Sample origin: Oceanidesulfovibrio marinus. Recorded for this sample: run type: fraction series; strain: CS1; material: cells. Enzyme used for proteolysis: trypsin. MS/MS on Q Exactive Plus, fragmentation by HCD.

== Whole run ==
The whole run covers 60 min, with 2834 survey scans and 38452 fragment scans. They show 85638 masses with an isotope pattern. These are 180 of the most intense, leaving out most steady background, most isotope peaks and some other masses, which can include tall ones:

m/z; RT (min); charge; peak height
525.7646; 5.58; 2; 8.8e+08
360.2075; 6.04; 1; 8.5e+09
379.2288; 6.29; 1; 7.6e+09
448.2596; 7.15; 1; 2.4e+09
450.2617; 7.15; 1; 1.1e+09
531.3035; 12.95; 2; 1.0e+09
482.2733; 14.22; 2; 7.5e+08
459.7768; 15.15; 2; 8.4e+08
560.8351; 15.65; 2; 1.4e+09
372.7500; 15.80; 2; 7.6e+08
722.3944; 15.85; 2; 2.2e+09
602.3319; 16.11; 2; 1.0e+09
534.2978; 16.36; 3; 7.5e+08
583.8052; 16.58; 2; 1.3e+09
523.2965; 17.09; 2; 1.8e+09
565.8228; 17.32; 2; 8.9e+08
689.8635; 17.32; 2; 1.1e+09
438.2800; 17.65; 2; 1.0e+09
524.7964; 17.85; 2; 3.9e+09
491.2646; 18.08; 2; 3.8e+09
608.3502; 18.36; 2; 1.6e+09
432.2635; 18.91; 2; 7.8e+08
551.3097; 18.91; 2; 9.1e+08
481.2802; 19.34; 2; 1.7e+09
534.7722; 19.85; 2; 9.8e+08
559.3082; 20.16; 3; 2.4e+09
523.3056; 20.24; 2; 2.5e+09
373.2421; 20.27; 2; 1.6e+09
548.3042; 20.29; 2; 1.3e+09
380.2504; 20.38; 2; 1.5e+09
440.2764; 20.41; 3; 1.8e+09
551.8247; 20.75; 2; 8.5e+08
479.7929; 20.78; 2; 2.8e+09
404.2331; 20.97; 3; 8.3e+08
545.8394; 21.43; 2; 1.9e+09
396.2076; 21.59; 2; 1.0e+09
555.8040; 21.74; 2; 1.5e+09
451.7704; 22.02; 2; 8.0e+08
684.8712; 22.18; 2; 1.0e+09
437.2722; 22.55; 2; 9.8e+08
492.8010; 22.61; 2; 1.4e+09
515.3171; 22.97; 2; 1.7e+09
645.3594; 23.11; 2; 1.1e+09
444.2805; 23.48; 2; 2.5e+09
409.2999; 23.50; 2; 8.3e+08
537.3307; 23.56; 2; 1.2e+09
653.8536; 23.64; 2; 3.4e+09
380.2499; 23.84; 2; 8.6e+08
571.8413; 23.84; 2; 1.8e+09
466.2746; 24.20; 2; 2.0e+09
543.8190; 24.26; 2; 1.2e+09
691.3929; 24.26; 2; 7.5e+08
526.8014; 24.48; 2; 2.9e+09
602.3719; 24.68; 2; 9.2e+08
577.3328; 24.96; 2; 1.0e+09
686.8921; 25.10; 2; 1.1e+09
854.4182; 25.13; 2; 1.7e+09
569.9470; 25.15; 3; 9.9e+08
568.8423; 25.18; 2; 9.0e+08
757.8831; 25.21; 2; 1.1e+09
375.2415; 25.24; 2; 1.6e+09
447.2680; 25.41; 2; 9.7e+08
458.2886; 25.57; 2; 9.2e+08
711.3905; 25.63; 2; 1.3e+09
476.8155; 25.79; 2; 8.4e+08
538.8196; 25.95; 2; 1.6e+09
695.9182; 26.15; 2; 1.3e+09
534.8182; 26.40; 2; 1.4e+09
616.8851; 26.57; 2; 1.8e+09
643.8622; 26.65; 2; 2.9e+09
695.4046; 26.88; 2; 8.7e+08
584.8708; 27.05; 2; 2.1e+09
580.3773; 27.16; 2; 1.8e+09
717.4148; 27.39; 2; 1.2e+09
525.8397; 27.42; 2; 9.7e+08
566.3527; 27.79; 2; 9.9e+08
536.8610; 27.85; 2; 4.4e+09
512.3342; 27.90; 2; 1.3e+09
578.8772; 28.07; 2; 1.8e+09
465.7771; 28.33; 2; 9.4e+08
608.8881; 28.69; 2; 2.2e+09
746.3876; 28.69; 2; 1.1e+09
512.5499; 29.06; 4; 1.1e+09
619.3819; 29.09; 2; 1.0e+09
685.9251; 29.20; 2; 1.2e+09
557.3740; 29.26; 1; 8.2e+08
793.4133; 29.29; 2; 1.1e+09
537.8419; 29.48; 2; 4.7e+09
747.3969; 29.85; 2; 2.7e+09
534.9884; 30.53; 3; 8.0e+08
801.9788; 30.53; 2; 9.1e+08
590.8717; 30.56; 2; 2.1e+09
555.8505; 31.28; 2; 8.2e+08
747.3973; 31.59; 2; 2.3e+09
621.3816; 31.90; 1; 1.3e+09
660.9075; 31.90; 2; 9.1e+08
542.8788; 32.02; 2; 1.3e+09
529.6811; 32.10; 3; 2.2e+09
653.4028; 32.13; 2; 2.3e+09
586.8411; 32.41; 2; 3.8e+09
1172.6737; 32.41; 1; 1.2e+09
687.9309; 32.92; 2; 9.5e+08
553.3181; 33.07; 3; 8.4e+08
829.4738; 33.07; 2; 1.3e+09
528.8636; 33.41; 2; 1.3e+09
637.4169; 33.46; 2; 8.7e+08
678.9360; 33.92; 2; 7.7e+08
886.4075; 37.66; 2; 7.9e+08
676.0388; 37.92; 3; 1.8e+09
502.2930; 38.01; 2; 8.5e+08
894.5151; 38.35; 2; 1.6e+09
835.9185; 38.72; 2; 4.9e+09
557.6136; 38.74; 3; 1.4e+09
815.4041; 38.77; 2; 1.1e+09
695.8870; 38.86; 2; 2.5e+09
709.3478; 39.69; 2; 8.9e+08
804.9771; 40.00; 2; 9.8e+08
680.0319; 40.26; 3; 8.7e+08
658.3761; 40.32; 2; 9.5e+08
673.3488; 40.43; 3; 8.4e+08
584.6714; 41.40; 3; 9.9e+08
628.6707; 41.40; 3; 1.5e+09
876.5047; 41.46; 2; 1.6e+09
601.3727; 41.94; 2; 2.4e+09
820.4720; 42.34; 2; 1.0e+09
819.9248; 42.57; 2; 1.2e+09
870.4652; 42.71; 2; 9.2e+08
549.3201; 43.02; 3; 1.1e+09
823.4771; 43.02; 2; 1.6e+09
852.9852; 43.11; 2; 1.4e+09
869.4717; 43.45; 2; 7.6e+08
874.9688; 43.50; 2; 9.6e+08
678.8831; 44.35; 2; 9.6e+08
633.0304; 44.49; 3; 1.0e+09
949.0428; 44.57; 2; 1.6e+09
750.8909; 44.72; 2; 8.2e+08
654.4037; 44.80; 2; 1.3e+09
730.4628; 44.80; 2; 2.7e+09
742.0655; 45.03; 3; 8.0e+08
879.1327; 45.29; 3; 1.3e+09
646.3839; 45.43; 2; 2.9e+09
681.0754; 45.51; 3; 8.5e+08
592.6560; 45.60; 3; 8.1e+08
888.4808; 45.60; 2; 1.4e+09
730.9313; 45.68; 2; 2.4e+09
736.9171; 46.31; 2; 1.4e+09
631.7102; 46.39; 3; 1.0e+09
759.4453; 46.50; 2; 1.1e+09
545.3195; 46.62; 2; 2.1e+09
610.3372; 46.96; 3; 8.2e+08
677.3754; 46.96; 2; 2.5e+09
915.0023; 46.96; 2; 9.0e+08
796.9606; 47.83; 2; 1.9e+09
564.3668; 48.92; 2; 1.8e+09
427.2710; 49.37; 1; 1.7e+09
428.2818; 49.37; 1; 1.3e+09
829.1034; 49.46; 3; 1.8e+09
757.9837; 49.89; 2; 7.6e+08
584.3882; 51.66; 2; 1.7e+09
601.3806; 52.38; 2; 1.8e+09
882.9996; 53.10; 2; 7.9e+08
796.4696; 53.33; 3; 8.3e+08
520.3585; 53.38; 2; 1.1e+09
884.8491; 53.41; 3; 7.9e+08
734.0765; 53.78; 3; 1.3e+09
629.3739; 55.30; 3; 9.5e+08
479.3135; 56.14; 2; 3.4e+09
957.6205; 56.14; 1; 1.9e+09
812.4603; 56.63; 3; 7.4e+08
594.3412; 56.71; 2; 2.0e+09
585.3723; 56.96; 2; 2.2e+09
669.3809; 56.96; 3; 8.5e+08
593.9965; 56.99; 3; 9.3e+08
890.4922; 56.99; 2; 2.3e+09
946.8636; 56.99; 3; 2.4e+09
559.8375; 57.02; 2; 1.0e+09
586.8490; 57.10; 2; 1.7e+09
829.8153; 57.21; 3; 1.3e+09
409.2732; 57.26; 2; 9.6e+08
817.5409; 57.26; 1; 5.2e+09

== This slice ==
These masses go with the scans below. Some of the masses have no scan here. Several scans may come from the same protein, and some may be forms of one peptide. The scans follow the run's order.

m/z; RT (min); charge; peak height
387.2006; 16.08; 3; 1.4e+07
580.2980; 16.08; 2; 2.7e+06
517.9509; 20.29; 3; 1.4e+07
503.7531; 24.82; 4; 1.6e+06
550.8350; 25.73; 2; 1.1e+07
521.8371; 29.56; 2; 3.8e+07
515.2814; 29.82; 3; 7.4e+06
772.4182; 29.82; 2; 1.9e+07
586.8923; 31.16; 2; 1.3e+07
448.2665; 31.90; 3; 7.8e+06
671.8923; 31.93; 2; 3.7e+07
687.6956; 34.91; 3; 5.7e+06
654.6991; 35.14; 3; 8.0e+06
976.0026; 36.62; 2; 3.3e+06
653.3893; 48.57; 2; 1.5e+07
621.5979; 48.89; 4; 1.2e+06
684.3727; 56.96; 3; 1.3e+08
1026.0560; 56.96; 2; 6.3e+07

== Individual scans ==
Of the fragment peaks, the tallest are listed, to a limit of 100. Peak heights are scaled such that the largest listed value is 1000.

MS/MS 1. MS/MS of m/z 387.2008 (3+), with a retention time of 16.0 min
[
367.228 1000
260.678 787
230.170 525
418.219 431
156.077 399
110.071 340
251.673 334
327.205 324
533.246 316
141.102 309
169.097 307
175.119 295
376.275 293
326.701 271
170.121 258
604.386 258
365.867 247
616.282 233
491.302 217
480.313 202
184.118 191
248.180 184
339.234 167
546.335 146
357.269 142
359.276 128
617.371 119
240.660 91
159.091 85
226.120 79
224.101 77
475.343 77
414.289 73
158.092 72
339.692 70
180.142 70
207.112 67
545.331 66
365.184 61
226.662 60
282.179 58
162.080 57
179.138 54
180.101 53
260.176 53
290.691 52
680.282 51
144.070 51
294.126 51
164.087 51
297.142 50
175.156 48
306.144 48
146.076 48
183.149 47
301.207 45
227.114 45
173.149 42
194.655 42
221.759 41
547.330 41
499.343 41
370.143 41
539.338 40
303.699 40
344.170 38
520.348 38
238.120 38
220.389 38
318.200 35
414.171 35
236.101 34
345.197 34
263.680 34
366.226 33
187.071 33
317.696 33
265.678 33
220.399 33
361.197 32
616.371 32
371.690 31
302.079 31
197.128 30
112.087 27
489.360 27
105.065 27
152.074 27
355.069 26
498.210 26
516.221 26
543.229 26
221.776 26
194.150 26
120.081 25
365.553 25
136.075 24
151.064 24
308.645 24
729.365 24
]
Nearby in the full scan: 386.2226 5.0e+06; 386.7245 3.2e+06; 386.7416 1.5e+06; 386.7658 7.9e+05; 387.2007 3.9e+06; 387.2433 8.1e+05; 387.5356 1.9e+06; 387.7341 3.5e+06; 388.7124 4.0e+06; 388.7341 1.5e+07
Possible identities:
1) (tmt)-HLM(ox)DGWR	secure, 99%
Ion assignments: 110.071 H immonium; 112.087 R-NH3 immonium; 158.092 y1-NH3; 159.091 W immonium; 175.119 y1; 184.118 b1++; 230.170 cleaved tag; 240.660 b2++; 339.234 a1; 344.170 y2-NH3; 361.197 y2; 365.867 precursor-CH4SO+++; 367.228 b1; 371.690 b4++; 418.219 y3; 480.313 b2; 516.221 y4-NH3; 533.246 y4; 616.282 y5-CH4SO; 680.282 y5; 729.365 y6-CH4SO

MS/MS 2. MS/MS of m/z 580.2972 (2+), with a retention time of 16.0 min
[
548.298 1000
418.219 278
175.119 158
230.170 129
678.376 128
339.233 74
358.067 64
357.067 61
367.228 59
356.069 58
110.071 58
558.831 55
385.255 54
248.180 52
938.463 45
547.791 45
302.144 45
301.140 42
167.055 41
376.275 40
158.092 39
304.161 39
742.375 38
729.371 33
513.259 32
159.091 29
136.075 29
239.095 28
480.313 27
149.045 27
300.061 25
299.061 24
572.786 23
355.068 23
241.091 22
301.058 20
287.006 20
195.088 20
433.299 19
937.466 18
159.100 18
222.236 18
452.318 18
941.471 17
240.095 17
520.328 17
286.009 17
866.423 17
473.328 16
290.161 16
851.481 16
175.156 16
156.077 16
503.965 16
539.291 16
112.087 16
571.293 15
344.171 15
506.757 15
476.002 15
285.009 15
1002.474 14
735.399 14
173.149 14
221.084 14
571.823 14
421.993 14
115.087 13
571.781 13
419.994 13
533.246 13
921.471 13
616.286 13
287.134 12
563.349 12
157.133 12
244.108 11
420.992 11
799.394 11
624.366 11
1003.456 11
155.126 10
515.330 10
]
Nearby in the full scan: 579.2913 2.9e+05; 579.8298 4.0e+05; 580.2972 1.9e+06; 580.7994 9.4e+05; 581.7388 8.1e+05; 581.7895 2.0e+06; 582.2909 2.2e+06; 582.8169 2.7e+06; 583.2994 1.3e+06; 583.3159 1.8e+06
The same neutral mass as scan 1, at another charge and at about the same time. Shared peaks include scan 1's b1, b2, y1, y3 and y4.
Possible identities:
1) (tmt)-HLM(ox)DGWR	secure, 99%
Ion assignments: 110.071 H immonium; 112.087 R-NH3 immonium; 158.092 y1-NH3; 159.091 W immonium; 175.119 y1; 230.170 cleaved tag; 339.233 a1; 344.171 y2-NH3; 367.228 b1; 418.219 y3; 452.318 a2; 480.313 b2; 533.246 y4; 548.298 precursor-CH4SO++; 563.349 b3-CH4SO; 571.293 precursor-H2O++; 571.781 precursor-NH3++; 616.286 y5-CH4SO; 678.376 b4-CH4SO; 729.371 y6-CH4SO; 735.399 b5-CH4SO; 742.375 b4; 799.394 b5; 921.471 b6-CH4SO

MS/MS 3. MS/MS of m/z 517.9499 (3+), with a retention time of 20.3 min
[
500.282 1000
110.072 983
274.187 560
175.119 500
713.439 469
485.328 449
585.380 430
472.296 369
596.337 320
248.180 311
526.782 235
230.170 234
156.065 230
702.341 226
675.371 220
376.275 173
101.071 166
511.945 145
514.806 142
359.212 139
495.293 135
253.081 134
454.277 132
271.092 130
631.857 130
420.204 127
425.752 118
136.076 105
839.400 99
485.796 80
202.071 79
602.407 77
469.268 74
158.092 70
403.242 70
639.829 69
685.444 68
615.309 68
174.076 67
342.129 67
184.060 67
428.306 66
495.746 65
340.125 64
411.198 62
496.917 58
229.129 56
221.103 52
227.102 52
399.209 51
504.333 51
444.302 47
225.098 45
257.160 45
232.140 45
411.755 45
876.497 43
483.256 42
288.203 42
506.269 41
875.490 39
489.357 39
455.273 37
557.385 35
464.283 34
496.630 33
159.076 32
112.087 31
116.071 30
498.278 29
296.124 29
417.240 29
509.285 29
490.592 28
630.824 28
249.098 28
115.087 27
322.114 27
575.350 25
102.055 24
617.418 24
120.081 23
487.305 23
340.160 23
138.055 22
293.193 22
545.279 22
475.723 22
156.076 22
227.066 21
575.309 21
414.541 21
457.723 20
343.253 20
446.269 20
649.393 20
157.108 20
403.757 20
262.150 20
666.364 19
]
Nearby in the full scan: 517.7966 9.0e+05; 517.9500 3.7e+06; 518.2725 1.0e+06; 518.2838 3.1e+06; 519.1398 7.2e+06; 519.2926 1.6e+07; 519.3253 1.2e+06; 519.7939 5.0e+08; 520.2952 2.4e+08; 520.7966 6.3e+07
Possible identities:
1) (tmt)-ELLQHSDPEVR	secure, 99%
Ion assignments: 101.071 Q immonium; 102.055 E immonium; 110.072 H immonium; 112.087 R-NH3 immonium; 157.108 y1-H2O; 158.092 y1-NH3; 175.119 y1; 225.098 HS internal; 227.102 PE internal; 230.170 cleaved tag; 257.160 y2-NH3; 274.187 y2; 322.114 HSD-H2O internal; 340.125 HSD internal; 342.129 DPE internal; 359.212 b1; 411.198 y7-H2O++; 417.240 b5-NH3++; 420.204 y7++; 425.752 b5++; 444.302 a2; 469.268 b6++; 472.296 b2; 475.723 y8-NH3++; 483.256 y4-NH3; 500.282 y4; 511.945 precursor-H2O+++; 526.782 b7++; 557.385 a3; 575.309 b8++; 585.380 b3; 615.309 y5; 630.824 b9-H2O++; 639.829 b9++; 685.444 a4; 702.341 y6; 713.439 b4; 839.400 y7

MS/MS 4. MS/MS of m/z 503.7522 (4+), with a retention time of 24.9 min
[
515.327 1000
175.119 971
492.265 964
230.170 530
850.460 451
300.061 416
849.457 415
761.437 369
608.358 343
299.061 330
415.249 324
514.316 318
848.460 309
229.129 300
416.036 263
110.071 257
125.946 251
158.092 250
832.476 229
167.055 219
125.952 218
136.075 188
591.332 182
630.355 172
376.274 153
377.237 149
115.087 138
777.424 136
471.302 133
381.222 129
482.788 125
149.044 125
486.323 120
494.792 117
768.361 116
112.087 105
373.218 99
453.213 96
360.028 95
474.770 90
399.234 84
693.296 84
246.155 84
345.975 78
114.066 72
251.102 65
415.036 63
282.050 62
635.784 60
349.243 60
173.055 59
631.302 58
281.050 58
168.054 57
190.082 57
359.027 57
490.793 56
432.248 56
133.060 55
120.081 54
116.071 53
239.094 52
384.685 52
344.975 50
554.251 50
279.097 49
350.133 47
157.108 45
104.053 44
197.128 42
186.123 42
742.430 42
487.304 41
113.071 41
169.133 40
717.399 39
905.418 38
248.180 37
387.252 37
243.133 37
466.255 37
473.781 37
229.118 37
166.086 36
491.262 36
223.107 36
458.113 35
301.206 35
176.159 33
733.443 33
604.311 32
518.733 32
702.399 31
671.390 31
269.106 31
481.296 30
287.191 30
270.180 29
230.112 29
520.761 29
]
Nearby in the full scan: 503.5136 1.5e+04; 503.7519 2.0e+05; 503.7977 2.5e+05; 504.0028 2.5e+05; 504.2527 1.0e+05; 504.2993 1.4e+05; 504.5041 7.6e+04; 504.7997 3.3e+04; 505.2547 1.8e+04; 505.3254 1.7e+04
Possible identities:
1) (tmt)-GQVLDYAMHHEEPTR	secure, 99%
Ion assignments: 104.053 M immonium; 110.071 H immonium; 112.087 R-NH3 immonium; 136.075 Y immonium; 157.108 y1-H2O; 158.092 y1-NH3; 175.119 y1; 230.170 cleaved tag; 287.191 b1; 350.133 DYA internal; 373.218 y3; 384.685 y6++; 387.252 a2; 415.249 b2; 453.213 y7++; 486.323 a3; 514.316 b3; 518.733 y8++; 554.251 y9++; 631.302 y5; 635.784 y10++; 693.296 y11++; 742.430 b5; 768.361 y6; 905.418 y7

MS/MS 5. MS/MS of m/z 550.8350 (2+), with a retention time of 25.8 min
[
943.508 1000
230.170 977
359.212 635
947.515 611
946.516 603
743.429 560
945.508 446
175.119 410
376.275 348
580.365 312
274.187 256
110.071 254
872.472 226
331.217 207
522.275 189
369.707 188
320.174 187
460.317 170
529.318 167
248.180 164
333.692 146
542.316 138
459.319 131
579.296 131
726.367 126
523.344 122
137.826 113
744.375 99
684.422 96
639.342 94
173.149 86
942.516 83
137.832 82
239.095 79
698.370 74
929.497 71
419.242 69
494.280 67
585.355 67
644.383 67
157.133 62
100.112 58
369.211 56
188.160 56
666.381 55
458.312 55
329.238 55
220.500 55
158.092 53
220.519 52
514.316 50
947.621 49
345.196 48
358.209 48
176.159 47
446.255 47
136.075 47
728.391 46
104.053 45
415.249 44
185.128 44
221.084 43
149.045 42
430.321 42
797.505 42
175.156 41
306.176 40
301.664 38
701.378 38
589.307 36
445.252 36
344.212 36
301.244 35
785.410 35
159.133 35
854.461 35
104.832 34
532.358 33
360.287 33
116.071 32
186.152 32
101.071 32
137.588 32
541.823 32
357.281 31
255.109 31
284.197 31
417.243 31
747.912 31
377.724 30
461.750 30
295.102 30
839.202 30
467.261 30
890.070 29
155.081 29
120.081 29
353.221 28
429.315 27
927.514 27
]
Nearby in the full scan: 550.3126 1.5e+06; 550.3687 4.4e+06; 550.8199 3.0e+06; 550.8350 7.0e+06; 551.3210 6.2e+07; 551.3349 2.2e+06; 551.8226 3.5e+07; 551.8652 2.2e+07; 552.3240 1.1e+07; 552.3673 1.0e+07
Possible identities:
1) (tmt)-NAVAVLER	probable, 90%
Ion assignments: 158.092 y1-NH3; 175.119 y1; 230.170 cleaved tag; 344.212 b1; 415.249 b2; 417.243 y3; 514.316 b3; 541.823 precursor-H2O++; 542.316 precursor-NH3++; 585.355 b4; 684.422 b5; 797.505 b6

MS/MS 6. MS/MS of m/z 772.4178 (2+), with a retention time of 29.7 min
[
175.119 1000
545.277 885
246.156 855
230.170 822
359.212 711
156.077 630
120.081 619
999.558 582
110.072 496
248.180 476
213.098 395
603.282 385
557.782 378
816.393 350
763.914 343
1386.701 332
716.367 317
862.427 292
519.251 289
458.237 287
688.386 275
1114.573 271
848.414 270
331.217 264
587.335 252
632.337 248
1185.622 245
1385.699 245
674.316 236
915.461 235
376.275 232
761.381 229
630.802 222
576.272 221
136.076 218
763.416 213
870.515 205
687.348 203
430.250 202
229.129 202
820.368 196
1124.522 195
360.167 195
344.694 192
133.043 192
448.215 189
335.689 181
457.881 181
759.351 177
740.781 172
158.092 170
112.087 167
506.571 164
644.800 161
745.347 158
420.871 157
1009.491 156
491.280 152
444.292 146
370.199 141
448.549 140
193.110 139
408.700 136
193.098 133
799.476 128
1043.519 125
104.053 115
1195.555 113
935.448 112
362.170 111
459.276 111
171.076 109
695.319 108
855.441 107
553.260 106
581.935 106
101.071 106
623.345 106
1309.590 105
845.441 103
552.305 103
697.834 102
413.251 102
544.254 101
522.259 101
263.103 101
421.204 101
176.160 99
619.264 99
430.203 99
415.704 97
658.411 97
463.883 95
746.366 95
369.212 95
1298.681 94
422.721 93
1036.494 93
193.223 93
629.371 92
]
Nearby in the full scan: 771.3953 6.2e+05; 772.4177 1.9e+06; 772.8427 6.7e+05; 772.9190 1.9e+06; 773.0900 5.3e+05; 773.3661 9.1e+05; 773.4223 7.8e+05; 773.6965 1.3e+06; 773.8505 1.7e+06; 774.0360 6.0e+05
Possible identities:
1) (tmt)-EADEAAVQALAAR	secure, 99%
Ion assignments: 101.071 Q immonium; 112.087 R-NH3 immonium; 158.092 y1-NH3; 175.119 y1; 229.129 y2-NH3; 230.170 cleaved tag; 246.156 y2; 331.217 a1; 359.212 b1; 413.251 y4-NH3; 430.250 b2; 491.280 y10-H2O++; 545.277 b3; 629.371 y6; 674.316 b4; 763.416 precursor-H2O++; 763.914 precursor-H2O++ isotope; 799.476 y8; 816.393 b6; 870.515 y9; 915.461 b7; 999.558 y10; 1043.519 b8; 1185.622 y12; 1298.681 b11
Probably mixed in: (tmt)-TQQTC(cam)STSADFTEIASDAR, 3+, precursor 773.37. Ions: 448.215 y4; 459.276 b2; 519.251 y5; 587.335 b3; 632.337 y6; 688.386 b4; 761.381 y7; 848.414 b5; 862.427 y8; 935.448 b6; 1009.491 y9; 1036.494 b7; 1124.522 y10; 1195.555 y11; 1309.590 b10

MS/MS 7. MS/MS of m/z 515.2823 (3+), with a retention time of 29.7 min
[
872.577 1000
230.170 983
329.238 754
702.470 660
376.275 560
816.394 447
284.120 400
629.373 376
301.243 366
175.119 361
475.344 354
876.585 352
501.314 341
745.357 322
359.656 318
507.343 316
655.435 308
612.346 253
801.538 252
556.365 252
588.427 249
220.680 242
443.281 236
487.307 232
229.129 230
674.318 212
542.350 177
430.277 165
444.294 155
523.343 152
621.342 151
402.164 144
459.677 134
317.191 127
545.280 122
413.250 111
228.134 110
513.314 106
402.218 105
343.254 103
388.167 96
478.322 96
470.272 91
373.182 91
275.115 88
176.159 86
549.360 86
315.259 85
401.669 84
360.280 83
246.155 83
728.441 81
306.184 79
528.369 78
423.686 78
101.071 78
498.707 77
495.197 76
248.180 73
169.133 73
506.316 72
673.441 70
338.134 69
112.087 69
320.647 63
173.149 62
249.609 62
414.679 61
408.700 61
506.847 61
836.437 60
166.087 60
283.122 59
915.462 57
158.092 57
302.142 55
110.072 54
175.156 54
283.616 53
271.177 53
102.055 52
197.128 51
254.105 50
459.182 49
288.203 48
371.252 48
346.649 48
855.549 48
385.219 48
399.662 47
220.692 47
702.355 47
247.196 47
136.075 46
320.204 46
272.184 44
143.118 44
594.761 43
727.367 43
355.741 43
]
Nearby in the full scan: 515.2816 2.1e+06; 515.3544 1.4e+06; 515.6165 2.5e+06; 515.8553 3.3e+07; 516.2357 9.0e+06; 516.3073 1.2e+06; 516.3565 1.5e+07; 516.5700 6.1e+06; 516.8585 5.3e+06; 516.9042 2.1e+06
The same neutral mass as scan 6, in a different charge state and at about the same time. The peaks in common include scan 6's b3, b4, b6, b7, y1, y2 and y6.
Possible identities:
1) (tmt)-EADEAAVQALAAR	secure, 99%
Ion assignments: 101.071 Q immonium; 102.055 E immonium; 112.087 R-NH3 immonium; 158.092 y1-NH3; 175.119 y1; 229.129 y2-NH3; 230.170 cleaved tag; 246.155 y2; 317.191 y3; 413.250 y4-NH3; 430.277 y4; 501.314 y5; 545.280 b3; 612.346 y6-NH3; 629.373 y6; 674.318 b4; 728.441 y7; 745.357 b5; 816.394 b6; 915.462 b7

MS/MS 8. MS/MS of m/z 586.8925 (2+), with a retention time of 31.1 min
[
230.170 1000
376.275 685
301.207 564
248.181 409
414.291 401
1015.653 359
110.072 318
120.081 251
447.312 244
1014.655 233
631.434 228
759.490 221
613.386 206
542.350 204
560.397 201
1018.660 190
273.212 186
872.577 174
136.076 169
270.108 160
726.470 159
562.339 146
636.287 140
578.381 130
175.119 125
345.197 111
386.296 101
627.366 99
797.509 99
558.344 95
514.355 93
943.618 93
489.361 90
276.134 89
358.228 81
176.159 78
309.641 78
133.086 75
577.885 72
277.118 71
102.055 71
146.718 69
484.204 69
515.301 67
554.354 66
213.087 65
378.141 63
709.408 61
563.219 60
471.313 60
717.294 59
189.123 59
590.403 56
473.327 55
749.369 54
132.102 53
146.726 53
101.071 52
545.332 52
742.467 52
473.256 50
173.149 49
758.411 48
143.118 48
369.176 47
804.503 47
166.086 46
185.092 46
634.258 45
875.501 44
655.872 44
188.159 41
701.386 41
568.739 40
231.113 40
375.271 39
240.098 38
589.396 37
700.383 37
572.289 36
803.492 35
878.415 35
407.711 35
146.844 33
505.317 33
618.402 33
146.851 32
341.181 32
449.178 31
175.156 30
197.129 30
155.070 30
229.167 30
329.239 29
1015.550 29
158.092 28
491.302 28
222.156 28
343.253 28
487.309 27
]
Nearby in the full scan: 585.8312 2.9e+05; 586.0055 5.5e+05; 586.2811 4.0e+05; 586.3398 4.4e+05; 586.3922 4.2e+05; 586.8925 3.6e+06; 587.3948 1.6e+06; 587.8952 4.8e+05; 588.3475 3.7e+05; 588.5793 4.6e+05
Possible identities:
1) (tmt)-AIQALAK(tmt)	secure, 99%
Ion assignments: 101.071 Q immonium; 230.170 cleaved tag; 273.212 a1; 301.207 b1; 376.275 y1; 386.296 a2; 414.291 b2; 447.312 y2; 514.355 a3; 542.350 b3; 560.397 y3; 577.885 precursor-H2O++; 578.381 precursor-NH3++; 613.386 b4; 631.434 y4; 726.470 b5; 742.467 y5-NH3; 759.490 y5; 797.509 b6; 872.577 y6

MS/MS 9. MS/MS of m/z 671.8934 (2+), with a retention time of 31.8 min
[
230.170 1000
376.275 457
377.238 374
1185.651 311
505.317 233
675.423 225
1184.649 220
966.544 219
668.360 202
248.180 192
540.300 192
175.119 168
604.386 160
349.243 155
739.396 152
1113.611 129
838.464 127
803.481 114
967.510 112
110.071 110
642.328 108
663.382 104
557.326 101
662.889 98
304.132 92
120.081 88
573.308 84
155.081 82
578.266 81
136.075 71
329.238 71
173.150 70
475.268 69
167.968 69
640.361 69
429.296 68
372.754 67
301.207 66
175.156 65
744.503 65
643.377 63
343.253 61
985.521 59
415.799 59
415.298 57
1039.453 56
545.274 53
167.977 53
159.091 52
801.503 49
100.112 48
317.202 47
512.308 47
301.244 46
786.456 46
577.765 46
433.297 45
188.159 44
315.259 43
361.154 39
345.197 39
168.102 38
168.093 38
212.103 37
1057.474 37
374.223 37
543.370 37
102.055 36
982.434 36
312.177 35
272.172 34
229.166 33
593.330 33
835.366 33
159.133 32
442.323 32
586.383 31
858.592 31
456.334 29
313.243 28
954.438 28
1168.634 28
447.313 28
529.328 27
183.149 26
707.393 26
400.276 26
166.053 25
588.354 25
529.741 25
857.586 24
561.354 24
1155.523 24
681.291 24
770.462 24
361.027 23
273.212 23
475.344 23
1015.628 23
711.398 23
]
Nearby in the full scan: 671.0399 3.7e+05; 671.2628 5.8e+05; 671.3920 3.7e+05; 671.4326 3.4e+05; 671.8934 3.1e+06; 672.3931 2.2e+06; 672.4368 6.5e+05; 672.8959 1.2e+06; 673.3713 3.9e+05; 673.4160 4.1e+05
Possible identities:
1) (tmt)-FYQAVEK(tmt)	secure, 99%
Ion assignments: 102.055 E immonium; 120.081 F immonium; 136.075 Y immonium; 230.170 cleaved tag; 349.243 a1; 376.275 y1; 377.238 b1; 505.317 y2; 512.308 a2; 540.300 b2; 604.386 y3; 640.361 a3; 662.889 precursor-H2O++; 663.382 precursor-NH3++; 668.360 b3; 675.423 y4; 711.398 a4; 739.396 b4; 786.456 y5-NH3; 803.481 y5; 838.464 b5; 966.544 y6; 967.510 b6

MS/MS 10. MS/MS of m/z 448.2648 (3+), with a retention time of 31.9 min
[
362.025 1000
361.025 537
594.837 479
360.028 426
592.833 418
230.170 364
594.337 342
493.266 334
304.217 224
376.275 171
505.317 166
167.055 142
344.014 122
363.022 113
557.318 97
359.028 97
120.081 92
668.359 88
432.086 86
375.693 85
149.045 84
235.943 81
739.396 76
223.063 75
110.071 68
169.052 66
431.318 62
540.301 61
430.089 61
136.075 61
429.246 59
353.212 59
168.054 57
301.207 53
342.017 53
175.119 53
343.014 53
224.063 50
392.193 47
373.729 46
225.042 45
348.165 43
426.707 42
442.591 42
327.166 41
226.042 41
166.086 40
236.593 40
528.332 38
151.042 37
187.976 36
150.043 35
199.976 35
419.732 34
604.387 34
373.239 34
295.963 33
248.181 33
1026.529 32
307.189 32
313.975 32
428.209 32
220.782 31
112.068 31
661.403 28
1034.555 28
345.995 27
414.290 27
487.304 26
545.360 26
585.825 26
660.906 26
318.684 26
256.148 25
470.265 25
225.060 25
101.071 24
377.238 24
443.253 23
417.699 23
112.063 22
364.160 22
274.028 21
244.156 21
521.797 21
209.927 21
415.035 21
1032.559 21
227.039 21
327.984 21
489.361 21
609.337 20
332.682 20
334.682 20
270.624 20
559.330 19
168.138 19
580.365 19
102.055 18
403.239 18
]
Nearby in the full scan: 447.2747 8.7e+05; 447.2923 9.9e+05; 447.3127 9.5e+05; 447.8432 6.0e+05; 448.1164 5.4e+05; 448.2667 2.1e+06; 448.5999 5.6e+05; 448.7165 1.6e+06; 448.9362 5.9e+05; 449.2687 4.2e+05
Same neutral mass as scan 9, at another charge and at about the same time. The peaks in common include scan 9's b1, b2, b3, b4, y1, y2 and y3.
Possible identities:
1) (tmt)-FYQAVEK(tmt)	probable, 90%
Ion assignments: 101.071 Q immonium; 102.055 E immonium; 120.081 F immonium; 136.075 Y immonium; 230.170 cleaved tag; 244.156 y2-H2O++; 376.275 y1; 377.238 b1; 442.591 precursor-NH3+++; 487.304 y2-H2O; 505.317 y2; 540.301 b2; 604.387 y3; 668.359 b3; 739.396 b4

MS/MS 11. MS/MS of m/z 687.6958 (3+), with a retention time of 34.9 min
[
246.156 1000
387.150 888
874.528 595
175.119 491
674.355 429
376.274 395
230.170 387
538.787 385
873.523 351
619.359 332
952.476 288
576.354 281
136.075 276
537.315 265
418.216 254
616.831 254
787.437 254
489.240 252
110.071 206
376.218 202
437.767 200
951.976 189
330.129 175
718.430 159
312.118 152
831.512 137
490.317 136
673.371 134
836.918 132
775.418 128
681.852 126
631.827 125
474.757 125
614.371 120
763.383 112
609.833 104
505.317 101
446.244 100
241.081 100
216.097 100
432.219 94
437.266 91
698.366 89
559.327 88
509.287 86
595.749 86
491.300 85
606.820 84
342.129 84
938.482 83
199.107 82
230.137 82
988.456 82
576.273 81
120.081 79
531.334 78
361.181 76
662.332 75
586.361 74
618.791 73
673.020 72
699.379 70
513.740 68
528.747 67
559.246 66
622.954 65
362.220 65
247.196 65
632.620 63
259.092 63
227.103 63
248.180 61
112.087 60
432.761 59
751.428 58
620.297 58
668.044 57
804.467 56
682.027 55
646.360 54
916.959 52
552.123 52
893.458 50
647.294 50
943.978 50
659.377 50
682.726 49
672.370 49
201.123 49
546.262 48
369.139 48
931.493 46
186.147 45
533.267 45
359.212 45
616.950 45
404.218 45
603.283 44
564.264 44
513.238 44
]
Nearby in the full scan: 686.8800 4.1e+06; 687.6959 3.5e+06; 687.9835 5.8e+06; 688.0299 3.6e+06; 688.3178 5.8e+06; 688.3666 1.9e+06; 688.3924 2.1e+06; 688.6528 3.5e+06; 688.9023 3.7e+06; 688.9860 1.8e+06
Possible identities:
1) (tmt)-EELK(tmt)DC(cam)EYFLTR	probable, 90%
Ion assignments: 112.087 R-NH3 immonium; 120.081 F immonium; 136.075 Y immonium; 175.119 y1; 230.170 cleaved tag; 359.212 b1; 537.315 b5++; 681.852 b7++; 699.379 y5; 763.383 b8++; 836.918 b9++; 893.458 b10++; 943.978 b11++; 988.456 y7

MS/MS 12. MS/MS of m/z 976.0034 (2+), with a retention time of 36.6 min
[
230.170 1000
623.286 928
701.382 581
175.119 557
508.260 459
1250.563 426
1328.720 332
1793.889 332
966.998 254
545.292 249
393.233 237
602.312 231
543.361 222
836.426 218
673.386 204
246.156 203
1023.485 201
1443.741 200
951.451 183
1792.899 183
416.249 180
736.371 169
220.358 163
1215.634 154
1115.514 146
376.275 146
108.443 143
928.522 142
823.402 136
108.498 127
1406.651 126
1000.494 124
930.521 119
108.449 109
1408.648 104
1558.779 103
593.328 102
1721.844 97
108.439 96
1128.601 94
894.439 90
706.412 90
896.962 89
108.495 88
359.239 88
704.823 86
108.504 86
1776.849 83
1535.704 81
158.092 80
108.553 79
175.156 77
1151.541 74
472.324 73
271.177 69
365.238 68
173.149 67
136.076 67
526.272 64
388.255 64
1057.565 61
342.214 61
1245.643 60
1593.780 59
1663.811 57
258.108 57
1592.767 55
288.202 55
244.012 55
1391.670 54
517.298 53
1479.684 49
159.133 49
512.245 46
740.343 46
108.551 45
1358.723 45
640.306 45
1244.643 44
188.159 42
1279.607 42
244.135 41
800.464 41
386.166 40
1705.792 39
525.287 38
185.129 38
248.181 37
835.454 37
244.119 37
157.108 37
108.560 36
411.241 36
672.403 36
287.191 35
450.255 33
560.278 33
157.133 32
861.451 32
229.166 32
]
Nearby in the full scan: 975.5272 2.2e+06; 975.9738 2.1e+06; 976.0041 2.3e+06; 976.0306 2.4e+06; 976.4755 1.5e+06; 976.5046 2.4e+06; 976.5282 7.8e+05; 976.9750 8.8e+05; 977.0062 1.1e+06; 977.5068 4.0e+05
Possible identities:
1) (tmt)-YDDLSAEQQEALALR	secure, 99%
Ion assignments: 136.076 Y immonium; 157.108 y1-H2O; 157.133 AL-CO internal; 158.092 y1-NH3; 175.119 y1; 185.129 AL internal; 230.170 cleaved tag; 258.108 EQ internal; 271.177 y2-NH3; 288.202 y2; 342.214 y3-NH3; 359.239 y3; 365.238 a1; 386.166 EQQ internal; 393.233 b1; 472.324 y4; 508.260 b2; 543.361 y5; 623.286 b3; 672.403 y6; 736.371 b4; 800.464 y7; 823.402 b5; 894.439 b6; 928.522 y8; 966.998 precursor-H2O++; 1023.485 b7; 1057.565 y9; 1128.601 y10; 1151.541 b8; 1215.634 y11; 1279.607 b9; 1328.720 y12; 1408.648 b10; 1443.741 y13; 1479.684 b11; 1558.779 y14; 1592.767 b12; 1593.780 b12 isotope; 1663.811 b13
Probably mixed in: (tmt)-WEGVPSDDLYANEAR, 2+, precursor 975.98. Ions: 246.156 y2; 545.292 b2; 560.278 y5; 602.312 b3; 701.382 b4; 836.426 y7; 951.451 y8; 1000.494 b7; 1115.514 b8; 1250.563 y11; 1391.670 b10; 1406.651 y13; 1535.704 y14; 1705.792 b13

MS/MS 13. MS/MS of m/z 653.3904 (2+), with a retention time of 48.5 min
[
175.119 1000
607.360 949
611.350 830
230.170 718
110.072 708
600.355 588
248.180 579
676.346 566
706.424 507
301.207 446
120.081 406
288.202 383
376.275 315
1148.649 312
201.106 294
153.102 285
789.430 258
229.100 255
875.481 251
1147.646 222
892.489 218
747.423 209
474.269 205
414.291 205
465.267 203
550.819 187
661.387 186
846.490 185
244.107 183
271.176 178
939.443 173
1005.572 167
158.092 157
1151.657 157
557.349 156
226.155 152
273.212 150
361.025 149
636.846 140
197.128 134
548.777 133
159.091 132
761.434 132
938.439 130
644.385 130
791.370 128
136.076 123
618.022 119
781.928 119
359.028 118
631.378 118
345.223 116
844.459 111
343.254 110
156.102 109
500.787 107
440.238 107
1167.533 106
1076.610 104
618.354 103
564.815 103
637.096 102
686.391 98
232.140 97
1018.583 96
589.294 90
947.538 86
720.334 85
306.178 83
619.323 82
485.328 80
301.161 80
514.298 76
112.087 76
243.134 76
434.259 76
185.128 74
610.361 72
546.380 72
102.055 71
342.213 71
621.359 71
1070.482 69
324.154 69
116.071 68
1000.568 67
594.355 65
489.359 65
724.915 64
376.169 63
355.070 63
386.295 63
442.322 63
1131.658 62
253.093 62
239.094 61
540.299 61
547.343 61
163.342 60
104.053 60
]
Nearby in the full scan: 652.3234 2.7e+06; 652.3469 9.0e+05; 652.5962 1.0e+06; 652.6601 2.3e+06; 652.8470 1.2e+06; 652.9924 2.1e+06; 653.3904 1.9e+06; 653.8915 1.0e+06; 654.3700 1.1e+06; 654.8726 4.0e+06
Possible identities:
1) (tmt)-AIADFVTAIR	secure, 99%
Ion assignments: 112.087 R-NH3 immonium; 120.081 F immonium; 158.092 y1-NH3; 175.119 y1; 230.170 cleaved tag; 271.176 y2-NH3; 273.212 a1; 288.202 y2; 301.207 b1; 342.213 y3-NH3; 386.295 a2; 414.291 b2; 485.328 b3; 600.355 b4; 644.385 precursor-H2O++; 706.424 y6; 747.423 b5; 846.490 b6; 892.489 y8; 947.538 b7; 1000.568 b8-H2O; 1005.572 y9; 1018.583 b8; 1131.658 b9

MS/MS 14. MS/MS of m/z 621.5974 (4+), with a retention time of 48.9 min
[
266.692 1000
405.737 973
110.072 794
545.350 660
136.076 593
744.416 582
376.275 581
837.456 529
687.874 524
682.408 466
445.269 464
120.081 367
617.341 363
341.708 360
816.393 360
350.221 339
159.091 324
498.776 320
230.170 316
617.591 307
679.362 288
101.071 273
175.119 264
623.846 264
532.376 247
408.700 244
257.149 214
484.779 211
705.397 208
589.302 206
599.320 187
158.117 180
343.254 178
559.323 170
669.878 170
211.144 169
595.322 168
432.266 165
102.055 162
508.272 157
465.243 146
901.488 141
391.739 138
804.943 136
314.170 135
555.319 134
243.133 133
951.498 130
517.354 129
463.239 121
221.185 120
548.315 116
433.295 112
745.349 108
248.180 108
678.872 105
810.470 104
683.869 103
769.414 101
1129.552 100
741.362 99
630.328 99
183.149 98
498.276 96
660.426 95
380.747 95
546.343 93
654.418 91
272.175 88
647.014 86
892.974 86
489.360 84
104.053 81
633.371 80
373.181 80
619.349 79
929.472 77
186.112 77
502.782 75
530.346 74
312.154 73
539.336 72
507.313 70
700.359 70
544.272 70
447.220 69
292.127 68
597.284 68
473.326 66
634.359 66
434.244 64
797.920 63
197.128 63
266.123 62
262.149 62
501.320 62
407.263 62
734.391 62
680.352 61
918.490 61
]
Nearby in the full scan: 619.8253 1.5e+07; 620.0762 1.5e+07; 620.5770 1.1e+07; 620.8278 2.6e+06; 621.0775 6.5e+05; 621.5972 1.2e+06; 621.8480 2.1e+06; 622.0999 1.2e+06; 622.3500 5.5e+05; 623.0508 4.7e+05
Possible identities:
1) (tmt)-TTIHQWIQELDELDK(tmt)R	secure, 99%
Ion assignments: 101.071 Q immonium; 102.055 E immonium; 110.072 H immonium; 159.091 W immonium; 175.119 y1; 230.170 cleaved tag; 243.133 EL internal; 266.123 HQ internal; 266.692 y2++; 341.708 b4++; 380.747 y4++; 405.737 b5++; 432.266 b2; 445.269 y5++; 498.776 b6++; 502.782 y6++; 517.354 a3; 532.376 y2; 545.350 b3; 555.319 b7++; 559.323 y7++; 617.341 precursor-NH3++++; 617.591 precursor-NH3++++ isotope; 619.349 b8++; 623.846 y8++; 647.014 y13+++; 678.872 y9-H2O++; 679.362 y9-NH3++; 682.408 b4; 683.869 b9++; 687.874 y9++; 744.416 y10++; 797.920 b11++; 810.470 b5; 837.456 y11++; 892.974 y12-NH3++; 901.488 y12++

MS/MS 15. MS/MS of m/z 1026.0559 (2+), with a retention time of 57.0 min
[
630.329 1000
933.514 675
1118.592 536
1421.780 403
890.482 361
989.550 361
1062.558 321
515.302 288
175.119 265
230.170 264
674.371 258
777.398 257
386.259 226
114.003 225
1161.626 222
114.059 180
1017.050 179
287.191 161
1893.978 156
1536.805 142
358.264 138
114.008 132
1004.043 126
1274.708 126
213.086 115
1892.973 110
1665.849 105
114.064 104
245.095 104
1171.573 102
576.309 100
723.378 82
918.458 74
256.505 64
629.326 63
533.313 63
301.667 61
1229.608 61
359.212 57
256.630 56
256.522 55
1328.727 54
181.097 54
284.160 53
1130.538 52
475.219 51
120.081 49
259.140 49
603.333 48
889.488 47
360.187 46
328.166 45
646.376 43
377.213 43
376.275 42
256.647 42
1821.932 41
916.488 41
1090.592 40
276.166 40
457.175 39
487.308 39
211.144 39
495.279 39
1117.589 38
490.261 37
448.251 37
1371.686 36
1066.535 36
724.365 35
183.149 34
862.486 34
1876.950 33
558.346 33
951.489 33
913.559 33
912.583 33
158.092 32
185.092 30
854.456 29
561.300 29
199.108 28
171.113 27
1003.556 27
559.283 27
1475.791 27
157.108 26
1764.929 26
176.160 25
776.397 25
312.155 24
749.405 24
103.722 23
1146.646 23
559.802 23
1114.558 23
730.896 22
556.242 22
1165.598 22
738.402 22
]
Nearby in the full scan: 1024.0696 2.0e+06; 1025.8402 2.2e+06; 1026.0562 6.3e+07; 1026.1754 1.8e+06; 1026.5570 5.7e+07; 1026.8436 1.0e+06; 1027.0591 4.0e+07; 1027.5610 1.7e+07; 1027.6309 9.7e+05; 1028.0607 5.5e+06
Possible identities:
1) (tmt)-GVEDFLVEPLFGAATTR	secure, 99%
Ion assignments: 120.081 F immonium; 157.108 y1-H2O; 158.092 y1-NH3; 175.119 y1; 183.149 PL-CO internal; 211.144 PL internal; 230.170 cleaved tag; 259.140 y2-NH3; 276.166 y2; 287.191 b1; 358.264 a2; 360.187 y3-NH3; 377.213 y3; 386.259 b2; 448.251 y4; 487.308 a3; 515.302 b3; 559.283 y6-NH3; 576.309 y6; 630.329 b4; 723.378 y7; 749.405 a5; 777.398 b5; 862.486 a6; 890.482 b6; 916.488 y9-NH3; 933.514 y9; 989.550 b7; 1017.050 precursor-H2O++; 1062.558 y10; 1090.592 a8; 1118.592 b8; 1161.626 y11; 1274.708 y12; 1328.727 b10; 1421.780 y13; 1475.791 b11; 1536.805 y14; 1665.849 y15; 1764.929 y16

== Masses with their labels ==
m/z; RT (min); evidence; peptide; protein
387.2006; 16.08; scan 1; (tmt)-HLM(ox)DGWR; DUF1737 domain-containing protein (A0A6P1ZC29)
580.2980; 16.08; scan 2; (tmt)-HLM(ox)DGWR; DUF1737 domain-containing protein (A0A6P1ZC29)
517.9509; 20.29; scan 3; (tmt)-ELLQHSDPEVR; Oligoendopeptidase F (A0ABX6ND75)
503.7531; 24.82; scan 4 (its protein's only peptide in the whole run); (tmt)-GQVLDYAMHHEEPTR; amrB (rests on one peptide)
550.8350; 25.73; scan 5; (tmt)-NAVAVLER; DUF1641 domain-containing protein (A0ABX6NCS0)
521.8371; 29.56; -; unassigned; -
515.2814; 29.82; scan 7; (tmt)-EADEAAVQALAAR; Oligoendopeptidase F (A0ABX6ND75)
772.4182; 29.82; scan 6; (tmt)-EADEAAVQALAAR; Oligoendopeptidase F (A0ABX6ND75)
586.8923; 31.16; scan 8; (tmt)-AIQALAK(tmt); MinD/ParA family protein (A0A6P1ZBG2)
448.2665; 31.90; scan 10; (tmt)-FYQAVEK(tmt); DUF1737 domain-containing protein (A0A6P1ZC29)
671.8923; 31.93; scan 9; (tmt)-FYQAVEK(tmt); DUF1737 domain-containing protein (A0A6P1ZC29)
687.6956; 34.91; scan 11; (tmt)-EELK(tmt)DC(cam)EYFLTR; Oligoendopeptidase F (A0ABX6ND75)
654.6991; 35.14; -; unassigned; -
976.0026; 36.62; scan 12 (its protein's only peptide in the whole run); (tmt)-YDDLSAEQQEALALR; RDD domain-containing protein (A0A6P1ZKQ1) (rests on one peptide)
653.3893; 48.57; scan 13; (tmt)-AIADFVTAIR; MinD/ParA family protein (A0A6P1ZBG2)
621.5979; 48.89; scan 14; (tmt)-TTIHQWIQELDELDK(tmt)R; DUF1641 domain-containing protein (A0ABX6NCS0)
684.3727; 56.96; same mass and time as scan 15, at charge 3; (tmt)-GVEDFLVEPLFGAATTR; Oligoendopeptidase F (A0ABX6ND75)
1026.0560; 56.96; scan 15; (tmt)-GVEDFLVEPLFGAATTR; Oligoendopeptidase F (A0ABX6ND75)

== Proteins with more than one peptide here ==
- Scans 1, 2, 9 and 10: 2 peptides of DUF1737 domain-containing protein (DQK91_21050, A0A6P1ZC29). These scans cover residues 31-37 and 57-63 of its 90 residues.
- Scans 3, 6, 7, 11 and 15: 4 peptides of Oligoendopeptidase F (E8L03_06265, A0ABX6ND75). These scans cover residues 114-138, 198-208 and 245-261 of its 599 residues.
- Scans 5 and 14: 2 peptides of DUF1641 domain-containing protein (E8L03_05430, A0ABX6NCS0). These scans cover residues 106-121 and 167-174 of its 223 residues.
- Scans 8 and 13: 2 peptides of MinD/ParA family protein (DQK91_19180, A0A6P1ZBG2). These scans cover residues 287-293 and 448-457 of its 466 residues.